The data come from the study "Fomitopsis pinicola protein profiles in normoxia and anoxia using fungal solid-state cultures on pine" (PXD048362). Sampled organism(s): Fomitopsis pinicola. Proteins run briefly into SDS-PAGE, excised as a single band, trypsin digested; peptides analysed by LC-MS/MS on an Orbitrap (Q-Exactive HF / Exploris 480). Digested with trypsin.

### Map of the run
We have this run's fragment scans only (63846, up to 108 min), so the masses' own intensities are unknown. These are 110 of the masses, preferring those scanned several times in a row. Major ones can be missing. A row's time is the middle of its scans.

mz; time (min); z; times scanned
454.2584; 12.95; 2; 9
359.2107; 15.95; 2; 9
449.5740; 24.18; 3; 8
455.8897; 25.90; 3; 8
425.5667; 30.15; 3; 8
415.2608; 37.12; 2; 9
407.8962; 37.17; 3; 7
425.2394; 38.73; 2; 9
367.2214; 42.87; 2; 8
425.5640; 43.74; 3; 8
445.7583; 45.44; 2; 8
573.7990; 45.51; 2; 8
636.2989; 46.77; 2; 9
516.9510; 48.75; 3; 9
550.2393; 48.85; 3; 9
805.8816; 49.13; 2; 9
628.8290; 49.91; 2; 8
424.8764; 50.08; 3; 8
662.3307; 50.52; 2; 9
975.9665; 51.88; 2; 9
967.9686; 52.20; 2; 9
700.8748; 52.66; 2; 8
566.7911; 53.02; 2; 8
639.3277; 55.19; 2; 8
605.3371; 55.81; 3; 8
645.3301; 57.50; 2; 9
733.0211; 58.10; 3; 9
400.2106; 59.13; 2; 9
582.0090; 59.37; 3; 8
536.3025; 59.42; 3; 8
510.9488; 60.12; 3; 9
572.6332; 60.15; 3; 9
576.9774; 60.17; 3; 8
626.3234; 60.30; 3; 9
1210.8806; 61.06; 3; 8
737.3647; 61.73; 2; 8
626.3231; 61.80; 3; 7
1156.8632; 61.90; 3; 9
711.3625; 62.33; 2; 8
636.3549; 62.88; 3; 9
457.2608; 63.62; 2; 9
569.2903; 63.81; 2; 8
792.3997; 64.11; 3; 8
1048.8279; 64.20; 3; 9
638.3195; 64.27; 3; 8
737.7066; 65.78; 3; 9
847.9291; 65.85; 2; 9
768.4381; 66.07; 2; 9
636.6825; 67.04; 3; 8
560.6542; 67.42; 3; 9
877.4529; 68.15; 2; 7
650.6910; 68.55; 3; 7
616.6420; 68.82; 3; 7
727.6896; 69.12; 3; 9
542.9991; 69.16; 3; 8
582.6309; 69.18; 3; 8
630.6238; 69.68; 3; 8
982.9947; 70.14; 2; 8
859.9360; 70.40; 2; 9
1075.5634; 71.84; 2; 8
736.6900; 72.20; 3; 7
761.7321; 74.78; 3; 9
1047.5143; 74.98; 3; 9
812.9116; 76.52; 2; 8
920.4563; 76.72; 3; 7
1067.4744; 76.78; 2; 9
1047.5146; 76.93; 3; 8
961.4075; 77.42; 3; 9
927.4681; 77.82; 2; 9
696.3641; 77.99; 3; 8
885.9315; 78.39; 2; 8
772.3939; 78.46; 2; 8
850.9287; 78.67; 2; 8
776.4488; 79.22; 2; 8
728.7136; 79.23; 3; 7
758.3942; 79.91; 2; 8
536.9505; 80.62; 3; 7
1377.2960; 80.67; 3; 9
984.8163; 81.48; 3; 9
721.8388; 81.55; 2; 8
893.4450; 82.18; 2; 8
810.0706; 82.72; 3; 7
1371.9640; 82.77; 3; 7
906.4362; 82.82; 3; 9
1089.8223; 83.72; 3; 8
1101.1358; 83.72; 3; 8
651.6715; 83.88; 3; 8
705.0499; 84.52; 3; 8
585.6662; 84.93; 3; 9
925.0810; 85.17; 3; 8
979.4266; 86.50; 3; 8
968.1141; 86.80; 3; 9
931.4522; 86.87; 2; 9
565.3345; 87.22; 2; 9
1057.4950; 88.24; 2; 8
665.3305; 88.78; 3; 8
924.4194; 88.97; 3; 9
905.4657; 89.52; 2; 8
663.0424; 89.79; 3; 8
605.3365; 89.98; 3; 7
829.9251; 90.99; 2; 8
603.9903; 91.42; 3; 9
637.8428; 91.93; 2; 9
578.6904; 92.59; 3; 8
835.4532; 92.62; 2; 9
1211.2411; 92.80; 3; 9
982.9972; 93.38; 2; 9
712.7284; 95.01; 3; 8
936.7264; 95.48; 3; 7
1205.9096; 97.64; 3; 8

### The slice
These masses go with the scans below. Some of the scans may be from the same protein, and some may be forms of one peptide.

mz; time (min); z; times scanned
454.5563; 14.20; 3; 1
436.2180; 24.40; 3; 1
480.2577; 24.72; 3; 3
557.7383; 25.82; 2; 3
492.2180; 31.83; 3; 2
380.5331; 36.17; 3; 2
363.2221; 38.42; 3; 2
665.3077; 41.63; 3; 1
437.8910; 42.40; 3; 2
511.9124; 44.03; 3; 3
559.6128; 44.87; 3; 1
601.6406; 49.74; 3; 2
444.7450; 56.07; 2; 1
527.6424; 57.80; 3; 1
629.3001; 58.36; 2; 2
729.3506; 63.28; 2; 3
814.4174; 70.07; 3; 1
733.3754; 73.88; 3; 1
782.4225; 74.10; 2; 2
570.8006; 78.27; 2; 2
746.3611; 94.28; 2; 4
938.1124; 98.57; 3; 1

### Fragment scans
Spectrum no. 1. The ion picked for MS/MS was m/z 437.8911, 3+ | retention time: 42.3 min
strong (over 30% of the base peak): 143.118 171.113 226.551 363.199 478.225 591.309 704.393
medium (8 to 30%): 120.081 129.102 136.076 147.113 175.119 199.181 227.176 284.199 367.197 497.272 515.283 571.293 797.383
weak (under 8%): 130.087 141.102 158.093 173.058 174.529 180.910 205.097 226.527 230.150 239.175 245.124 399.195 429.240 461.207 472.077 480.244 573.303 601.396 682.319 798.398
Best match: DGTKLPEGFGYK (secure)
Peak labels:
120.081 Imm-F
129.102 y1-H2O
130.087 y1-NH3
136.076 Imm-Y
147.113 y1
173.058 b2
367.197 y3
399.195 y7^2+
497.272 b5-H2O
515.283 b5
571.293 y5
682.319 y6-H2O
797.383 y7
798.398 b8
Probably co-isolated: GLLLDTSR, charge 2, m/z 437.75; its peaks: b2 171.113, y1 175.119, b3 284.199, y3 363.199, y4 478.225, y5 591.309, y6 704.393

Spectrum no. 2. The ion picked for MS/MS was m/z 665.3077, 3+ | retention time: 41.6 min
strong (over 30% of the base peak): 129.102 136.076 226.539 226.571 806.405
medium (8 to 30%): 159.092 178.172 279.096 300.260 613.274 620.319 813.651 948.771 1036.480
Best match: YDIKEDGHTEWVSC[+57.0215]VR (probable)
Peak labels:
136.076 Imm-Y
159.092 Imm-W
279.096 b2
620.319 y5
806.405 y6
1036.480 y8

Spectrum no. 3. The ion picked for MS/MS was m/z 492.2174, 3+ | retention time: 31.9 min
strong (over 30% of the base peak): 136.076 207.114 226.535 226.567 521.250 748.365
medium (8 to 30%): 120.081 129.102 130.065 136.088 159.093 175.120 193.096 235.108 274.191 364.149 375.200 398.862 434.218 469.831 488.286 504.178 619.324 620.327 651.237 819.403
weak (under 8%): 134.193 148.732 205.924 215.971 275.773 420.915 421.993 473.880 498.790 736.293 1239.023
Best match: EDGHTEWVSC[+57.0215]VR (probable)
Peak labels:
159.093 Imm-W
175.120 y1
274.191 y2
434.218 y3
521.250 y4
620.327 y5
651.237 b6-H2O
Probably co-isolated: YAEMLAER, charge 2, m/z 491.74; its peaks: b2 235.108, b3 364.149, y3 375.200, y4 488.286, y5 619.324, y6 748.365, y7 819.403

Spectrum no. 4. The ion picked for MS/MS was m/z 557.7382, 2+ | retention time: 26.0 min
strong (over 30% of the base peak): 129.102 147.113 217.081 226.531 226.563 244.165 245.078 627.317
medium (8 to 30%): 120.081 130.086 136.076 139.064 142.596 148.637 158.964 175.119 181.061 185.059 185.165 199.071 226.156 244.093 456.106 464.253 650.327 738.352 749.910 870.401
Best match: DEDQYGYPK (secure)
Peak labels:
129.102 y1-H2O
130.086 y1-NH3
136.076 Imm-Y
147.113 y1
217.081 a2
226.156 y2-H2O
244.093 internal-DQ
244.165 y2
245.078 b2
464.253 y4
627.317 y5
738.352 y6-NH3
870.401 y7

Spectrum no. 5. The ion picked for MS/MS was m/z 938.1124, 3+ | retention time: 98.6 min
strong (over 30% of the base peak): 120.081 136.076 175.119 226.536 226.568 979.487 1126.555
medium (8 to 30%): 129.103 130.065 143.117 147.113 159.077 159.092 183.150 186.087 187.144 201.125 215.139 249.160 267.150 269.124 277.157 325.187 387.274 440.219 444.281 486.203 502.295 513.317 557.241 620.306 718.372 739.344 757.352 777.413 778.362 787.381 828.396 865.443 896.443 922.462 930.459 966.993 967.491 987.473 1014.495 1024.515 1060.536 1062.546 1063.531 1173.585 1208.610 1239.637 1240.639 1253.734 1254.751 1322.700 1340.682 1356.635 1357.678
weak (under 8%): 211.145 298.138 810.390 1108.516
Best match: APEC[+57.0215]VSIAWSADGQTLFGGFTDDLVR (secure)
Peak labels:
120.081 Imm-F
159.092 Imm-W
175.119 y1
298.138 b3
387.274 y3
486.203 internal-PEC[+57.0215]V
502.295 y4
557.241 b5
718.372 y6
739.344 b7-H2O
757.352 b7
810.390 b8-H2O
828.396 b8
865.443 y7
922.462 y8
979.487 y9
1126.555 y10
1239.637 y11
1240.639 y11 M+1
1340.682 y12

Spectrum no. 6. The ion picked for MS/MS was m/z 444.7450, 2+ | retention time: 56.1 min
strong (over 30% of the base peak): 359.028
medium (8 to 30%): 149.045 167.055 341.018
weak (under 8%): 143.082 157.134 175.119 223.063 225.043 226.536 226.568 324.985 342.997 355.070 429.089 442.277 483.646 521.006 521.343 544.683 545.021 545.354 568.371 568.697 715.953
Best match: HLYITLE (uncertain)
Peak labels: none

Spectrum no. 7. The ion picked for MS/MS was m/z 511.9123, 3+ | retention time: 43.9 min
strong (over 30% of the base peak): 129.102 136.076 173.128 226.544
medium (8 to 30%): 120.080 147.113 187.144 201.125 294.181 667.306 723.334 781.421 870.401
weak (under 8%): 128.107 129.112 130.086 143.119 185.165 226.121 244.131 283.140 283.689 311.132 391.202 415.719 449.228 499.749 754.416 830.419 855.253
Best match: SIYGDKFADENFK (secure)
Peak labels:
120.080 Imm-F
129.102 y1-H2O
130.086 y1-NH3
136.076 Imm-Y
147.113 y1
173.128 a2
201.125 b2
244.131 internal-DK
294.181 y2
391.202 y3-NH3
499.749 y8^2+
667.306 y11^2+
723.334 y6
870.401 y7

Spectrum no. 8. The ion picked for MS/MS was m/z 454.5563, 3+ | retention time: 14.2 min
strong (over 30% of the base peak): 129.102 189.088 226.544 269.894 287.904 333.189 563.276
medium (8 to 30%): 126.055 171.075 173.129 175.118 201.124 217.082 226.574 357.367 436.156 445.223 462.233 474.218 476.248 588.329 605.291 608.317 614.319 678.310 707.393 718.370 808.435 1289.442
Best match: SEKEPLDTEASR (secure)
Peak labels:
175.118 y1
189.088 a2
217.082 b2
333.189 y3
462.233 y4
474.218 b4
563.276 y5
678.310 y6

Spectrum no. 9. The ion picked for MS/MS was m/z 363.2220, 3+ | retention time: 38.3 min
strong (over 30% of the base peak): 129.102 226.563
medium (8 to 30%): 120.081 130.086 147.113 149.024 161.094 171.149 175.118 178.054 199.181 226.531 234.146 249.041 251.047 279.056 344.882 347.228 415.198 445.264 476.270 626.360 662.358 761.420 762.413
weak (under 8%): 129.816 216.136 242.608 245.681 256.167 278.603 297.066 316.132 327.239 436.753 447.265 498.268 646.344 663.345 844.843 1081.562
Best match: VVKVWELSK (secure)
Peak labels:
129.102 y1-H2O
130.086 y1-NH3
147.113 y1
171.149 a2
216.136 y2-H2O
234.146 y2
327.239 b3
347.228 y3
415.198 internal-VWE
436.753 y7-NH3^2+
445.264 y7^2+
476.270 y4
662.358 y5
761.420 y6

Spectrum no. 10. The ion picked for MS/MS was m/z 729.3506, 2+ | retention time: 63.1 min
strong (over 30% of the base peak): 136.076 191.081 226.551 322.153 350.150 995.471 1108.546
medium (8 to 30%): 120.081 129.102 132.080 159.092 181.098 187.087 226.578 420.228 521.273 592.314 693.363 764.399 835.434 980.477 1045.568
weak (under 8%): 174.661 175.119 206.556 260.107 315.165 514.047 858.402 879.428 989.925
Best match: YWLC[+57.0215]AATATC[+57.0215]IK (secure)
Peak labels:
129.102 y1-H2O
136.076 Imm-Y
159.092 Imm-W
315.165 internal-AATA
322.153 a2
350.150 b2
420.228 y3
521.273 y4
592.314 y5
693.363 y6
764.399 y7
835.434 y8
995.471 y9
1108.546 y10

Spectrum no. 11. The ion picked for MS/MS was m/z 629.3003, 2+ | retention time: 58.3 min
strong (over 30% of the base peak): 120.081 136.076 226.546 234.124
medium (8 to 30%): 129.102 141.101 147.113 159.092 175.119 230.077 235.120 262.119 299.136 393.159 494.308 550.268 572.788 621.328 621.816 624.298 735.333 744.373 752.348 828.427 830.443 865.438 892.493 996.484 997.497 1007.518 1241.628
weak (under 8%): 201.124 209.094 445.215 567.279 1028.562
Best match: NFMIQGGDFTK (secure)
Peak labels:
120.081 Imm-F
129.102 y1-H2O
147.113 y1
230.077 internal-GGD
234.124 a2
262.119 b2
393.159 b3
567.279 y5
624.298 y6
735.333 y7-NH3
865.438 y8
996.484 y9

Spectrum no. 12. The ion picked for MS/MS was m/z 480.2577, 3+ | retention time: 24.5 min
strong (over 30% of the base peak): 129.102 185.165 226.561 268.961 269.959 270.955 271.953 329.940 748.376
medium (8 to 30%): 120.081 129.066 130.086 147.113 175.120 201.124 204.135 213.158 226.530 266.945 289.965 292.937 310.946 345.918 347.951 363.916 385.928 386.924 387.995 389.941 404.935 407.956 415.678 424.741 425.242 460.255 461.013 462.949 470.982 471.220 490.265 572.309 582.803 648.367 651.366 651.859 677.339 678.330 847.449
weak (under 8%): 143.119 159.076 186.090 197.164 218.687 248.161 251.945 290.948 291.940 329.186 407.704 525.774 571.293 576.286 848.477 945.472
Best match: HSRPGLLSMANAGK (probable)
Peak labels:
129.102 y1-H2O
130.086 y1-NH3
147.113 y1
204.135 y2
424.741 b8^2+
425.242 b8^2+ M+1
460.255 y5
490.265 b9^2+
525.774 b10^2+
582.803 b11^2+
648.367 b6
651.366 y13^2+
678.330 y7
848.477 b8

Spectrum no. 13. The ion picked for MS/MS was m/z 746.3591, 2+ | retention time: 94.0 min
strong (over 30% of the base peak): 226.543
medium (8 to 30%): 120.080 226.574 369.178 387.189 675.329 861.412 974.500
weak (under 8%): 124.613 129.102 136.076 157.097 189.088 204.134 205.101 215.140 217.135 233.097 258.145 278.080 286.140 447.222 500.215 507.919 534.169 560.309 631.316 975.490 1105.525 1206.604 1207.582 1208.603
Best match: DGITMLWDLNEGK (secure)
Peak labels:
129.102 y1-H2O
204.134 y2
258.145 a3
286.140 b3
369.178 b4-H2O
387.189 b4
447.222 y4
500.215 b5-H2O
560.309 y5
631.316 b6
675.329 y6
861.412 y7
974.500 y8
1105.525 y9
1206.604 y10

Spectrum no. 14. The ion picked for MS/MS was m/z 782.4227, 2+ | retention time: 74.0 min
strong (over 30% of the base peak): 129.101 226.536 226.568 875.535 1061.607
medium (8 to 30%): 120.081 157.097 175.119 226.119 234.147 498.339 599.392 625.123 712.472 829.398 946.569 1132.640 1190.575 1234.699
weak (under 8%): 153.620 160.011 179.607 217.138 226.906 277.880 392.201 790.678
Best match: GVSSTADAYLTPILR (secure)
Peak labels:
129.101 a2
157.097 b2
175.119 y1
226.119 b3-H2O
498.339 y4
599.392 y5
712.472 y6
875.535 y7
946.569 y8
1061.607 y9
1132.640 y10

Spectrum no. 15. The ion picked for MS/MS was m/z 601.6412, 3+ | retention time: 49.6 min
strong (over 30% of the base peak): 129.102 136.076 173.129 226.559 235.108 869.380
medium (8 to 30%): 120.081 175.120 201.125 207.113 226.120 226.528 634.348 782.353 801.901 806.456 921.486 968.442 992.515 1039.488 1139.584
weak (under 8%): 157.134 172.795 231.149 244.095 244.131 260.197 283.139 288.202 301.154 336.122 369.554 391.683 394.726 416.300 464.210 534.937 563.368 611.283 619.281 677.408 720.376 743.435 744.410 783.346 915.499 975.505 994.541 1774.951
Against scan 7, the neutral mass is about 269.19 Da heavier. The peaks in common include scan 7's b2. Shifted by that mass, divided by the ion's charge: that scan's y1 to 416.300 (y3 here), y2 to 563.368 (y4 here), y6 to 992.515 (y8 here), y7 to 1139.584 (y9 here), y8^2+ to 634.348 (y10^2+ here).
Best match: SIYGDKFADENFKLR (secure)
Peak labels:
120.081 Imm-F
136.076 Imm-Y
173.129 a2
175.120 y1
201.125 b2
244.095 internal-EN
244.131 internal-DK
288.202 y2
301.154 internal-GDK
336.122 internal-YGD
394.726 y6-H2O^2+
416.300 y3
534.937 y13^3+
563.368 y4
634.348 y10^2+
677.408 y5
720.376 y12^2+
801.901 y13^2+
806.456 y6
921.486 y7
975.505 y8-NH3
992.515 y8
1139.584 y9
Probably co-isolated: YAVSYWEER, charge 2, m/z 601.78; its peaks: b2 235.108, y4 619.281, y5 782.353, y6 869.380, y8 1039.488

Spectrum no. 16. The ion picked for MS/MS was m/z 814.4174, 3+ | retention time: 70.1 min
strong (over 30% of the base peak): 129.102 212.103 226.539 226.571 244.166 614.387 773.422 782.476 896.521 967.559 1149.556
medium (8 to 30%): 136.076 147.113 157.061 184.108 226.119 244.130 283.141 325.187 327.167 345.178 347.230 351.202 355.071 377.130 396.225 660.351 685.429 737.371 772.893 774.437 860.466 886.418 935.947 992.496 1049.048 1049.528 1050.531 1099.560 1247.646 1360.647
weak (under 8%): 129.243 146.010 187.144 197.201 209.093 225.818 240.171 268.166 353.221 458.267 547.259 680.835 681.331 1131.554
Best match: DKTIIVWTLTRDEDQYGYPK (probable)
Peak labels:
129.102 y1-H2O
136.076 Imm-Y
147.113 y1
226.119 b2-H2O
244.130 b2
244.166 y2
327.167 b3-H2O
345.178 b3
458.267 b4
886.418 y14^2+
935.947 y15^2+
992.496 y16^2+
1049.048 y17^2+
1099.560 b18^2+
Probably co-isolated: GDRFALISSSDPNLANPAPGITVK, charge 3, m/z 814.10; its peaks: y3 347.230, y6 614.387, b6 660.351, y7 685.429, y8 782.476, b8 860.466, y9 896.521, y10 967.559, b11 1149.556, b13 1360.647

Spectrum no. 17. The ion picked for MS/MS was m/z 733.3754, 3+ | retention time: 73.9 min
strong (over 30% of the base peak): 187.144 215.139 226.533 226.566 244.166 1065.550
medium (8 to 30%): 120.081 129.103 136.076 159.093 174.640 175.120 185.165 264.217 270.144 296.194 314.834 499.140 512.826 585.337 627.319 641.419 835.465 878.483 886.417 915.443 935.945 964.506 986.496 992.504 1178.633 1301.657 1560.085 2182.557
Compared with scan 16, the neutral mass is about 243.13 Da lighter. Recurring here: scan 16's y2, y14^2+, y15^2+ and y16^2+. Shifted by that mass: that scan's b4 to 215.139 (b2 here).
Best match: TIIVWTLTRDEDQYGYPK (probable)
Peak labels:
129.103 y1-H2O
136.076 Imm-Y
159.093 Imm-W
187.144 a2
215.139 b2
244.166 y2
627.319 y5
886.417 y14^2+
935.945 y15^2+
992.504 y16^2+

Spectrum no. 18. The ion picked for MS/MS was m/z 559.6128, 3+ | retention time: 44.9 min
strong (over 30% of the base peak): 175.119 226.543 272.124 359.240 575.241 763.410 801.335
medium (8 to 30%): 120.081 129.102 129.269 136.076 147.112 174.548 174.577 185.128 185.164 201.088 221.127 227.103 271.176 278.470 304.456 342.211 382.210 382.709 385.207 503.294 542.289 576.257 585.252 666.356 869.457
Best match: TRDSDPELPYGALSR (probable)
Peak labels:
136.076 Imm-Y
175.119 y1
382.210 y7^2+
503.294 y5
575.241 b5
666.356 y6
763.410 y7
801.335 b7

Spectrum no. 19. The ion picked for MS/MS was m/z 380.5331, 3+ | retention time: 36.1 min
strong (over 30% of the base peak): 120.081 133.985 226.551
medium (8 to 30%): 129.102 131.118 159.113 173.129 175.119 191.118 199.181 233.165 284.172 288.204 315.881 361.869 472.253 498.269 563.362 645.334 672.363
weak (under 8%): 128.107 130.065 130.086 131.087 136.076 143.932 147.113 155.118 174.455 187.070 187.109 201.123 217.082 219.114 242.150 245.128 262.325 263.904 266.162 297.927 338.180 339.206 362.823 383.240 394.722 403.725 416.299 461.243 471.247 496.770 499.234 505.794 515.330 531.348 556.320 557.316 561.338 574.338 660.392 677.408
Against scan 15, the neutral mass is about 663.32 Da lighter. The peaks in common include scan 15's y1, y2, y3, y4 and y5.
Best match: FADENFKLR (secure)
Peak labels:
120.081 Imm-F
175.119 y1
191.118 a2
219.114 b2
288.204 y2
339.206 y5^2+
394.722 y6-H2O^2+
403.725 y6^2+
416.299 y3
461.243 y7^2+
496.770 y8^2+
563.362 y4
660.392 y5-NH3
677.408 y5

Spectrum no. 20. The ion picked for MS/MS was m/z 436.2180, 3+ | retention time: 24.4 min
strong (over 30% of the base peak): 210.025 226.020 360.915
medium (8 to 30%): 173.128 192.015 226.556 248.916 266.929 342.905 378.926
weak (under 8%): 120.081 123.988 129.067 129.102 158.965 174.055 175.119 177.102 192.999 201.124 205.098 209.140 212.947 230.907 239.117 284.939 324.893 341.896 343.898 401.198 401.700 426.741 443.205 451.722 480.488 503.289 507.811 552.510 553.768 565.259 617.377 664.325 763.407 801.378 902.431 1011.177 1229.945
Best match: SIGFTHVSESSR (uncertain); alternatively SLGFTHVSESSR (uncertain)
The I/L forms fit the peaks equally well.
Peak labels, assuming the first:
120.081 Imm-F
173.128 a2
175.119 y1
201.124 b2
401.198 y7^2+
443.205 y8-NH3^2+
451.722 y8^2+
553.768 y10^2+
565.259 y5
664.325 y6
801.378 y7
902.431 y8

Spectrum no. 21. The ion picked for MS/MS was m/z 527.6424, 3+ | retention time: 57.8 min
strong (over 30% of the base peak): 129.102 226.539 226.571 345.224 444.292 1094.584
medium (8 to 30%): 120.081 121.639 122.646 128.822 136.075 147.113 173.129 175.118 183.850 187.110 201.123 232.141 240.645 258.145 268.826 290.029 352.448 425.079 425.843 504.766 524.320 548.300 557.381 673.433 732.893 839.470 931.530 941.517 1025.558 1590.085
Best match: KGGPLAVTDANLVLGR (probable)
Peak labels:
175.118 y1
232.141 y2
345.224 y3
444.292 y4
524.320 b6
557.381 y5
839.470 b9
941.517 y9-NH3

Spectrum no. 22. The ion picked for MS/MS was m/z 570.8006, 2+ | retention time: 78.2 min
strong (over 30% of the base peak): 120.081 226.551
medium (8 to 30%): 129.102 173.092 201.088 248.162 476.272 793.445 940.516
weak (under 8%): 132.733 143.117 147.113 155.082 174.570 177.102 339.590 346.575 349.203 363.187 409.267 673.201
Best match: AEFGFLLDTK (secure)
Peak labels:
120.081 Imm-F
129.102 y1-H2O
147.113 y1
173.092 a2
201.088 b2
248.162 y2
363.187 y3
476.272 y4
793.445 y7
940.516 y8

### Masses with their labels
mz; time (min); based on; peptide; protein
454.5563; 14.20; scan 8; SEKEPLDTEASR; 5-oxoprolinase (S8F3H2)
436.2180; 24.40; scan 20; SIGFTHVSESSR (I or L uncertain); 5-oxoprolinase (S8F3H2)
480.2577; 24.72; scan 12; HSRPGLLSMANAGK; Peptidyl-prolyl cis-trans isomerase (S8G408)
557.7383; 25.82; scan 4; DEDQYGYPK; Uncharacterized protein (S8FV45)
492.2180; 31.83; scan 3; EDGHTEWVSC[+57.0215]VR; Uncharacterized protein (S8FV45)
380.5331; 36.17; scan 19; FADENFKLR; Peptidyl-prolyl cis-trans isomerase (S8G408)
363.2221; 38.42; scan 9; VVKVWELSK; Uncharacterized protein (S8FV45)
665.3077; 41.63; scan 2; YDIKEDGHTEWVSC[+57.0215]VR; Uncharacterized protein (S8FV45)
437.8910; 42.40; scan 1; DGTKLPEGFGYK; Peptidyl-prolyl cis-trans isomerase (S8G408)
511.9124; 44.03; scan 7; SIYGDKFADENFK; Peptidyl-prolyl cis-trans isomerase (S8G408)
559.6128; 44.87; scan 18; TRDSDPELPYGALSR; ATPase V1 complex subunit H (S8FWA8)
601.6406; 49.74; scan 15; SIYGDKFADENFKLR; Peptidyl-prolyl cis-trans isomerase (S8G408)
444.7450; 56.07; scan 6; HLYITLE (uncertain); 5-oxoprolinase (S8F3H2), if the peptide is right
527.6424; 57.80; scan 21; KGGPLAVTDANLVLGR; 5-oxoprolinase (S8F3H2)
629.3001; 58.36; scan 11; NFMIQGGDFTK; Peptidyl-prolyl cis-trans isomerase (S8G408)
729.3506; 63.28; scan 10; YWLC[+57.0215]AATATC[+57.0215]IK; Uncharacterized protein (S8FV45)
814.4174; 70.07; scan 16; DKTIIVWTLTRDEDQYGYPK; Uncharacterized protein (S8FV45)
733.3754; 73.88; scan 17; TIIVWTLTRDEDQYGYPK; Uncharacterized protein (S8FV45)
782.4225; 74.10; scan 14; GVSSTADAYLTPILR; 5-oxoprolinase (S8F3H2)
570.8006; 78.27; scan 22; AEFGFLLDTK; 5-oxoprolinase (S8F3H2)
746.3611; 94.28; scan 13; DGITMLWDLNEGK; Uncharacterized protein (S8FV45)
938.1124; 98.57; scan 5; APEC[+57.0215]VSIAWSADGQTLFGGFTDDLVR; Uncharacterized protein (S8FV45)

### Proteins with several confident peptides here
- Scans 1, 7, 11, 12, 15 and 19: 6 peptides of Peptidyl-prolyl cis-trans isomerase (FOMPIDRAFT_1013814, S8G408, Fomitopsis schrenkii). These scans cover residues 77-88, 98-108 and 116-144 of its 223 residues.
- Scans 2, 3, 4, 5, 9, 10, 13, 16 and 17: 9 peptides of Uncharacterized protein (FOMPIDRAFT_1045684, S8FV45, Fomitopsis schrenkii). These scans cover residues 36-55, 139-154, 172-180, 212-224, 245-256 and 281-306 of its 312 residues.
- Scans 8, 14, 20, 21 and 22: 5 peptides of 5-oxoprolinase (FOMPIDRAFT_1038182, S8F3H2, Fomitopsis schrenkii). These scans cover residues 249-260, 271-285, 429-444, 457-468 and 652-661 of its 765 residues. Scan 6 may belong here too.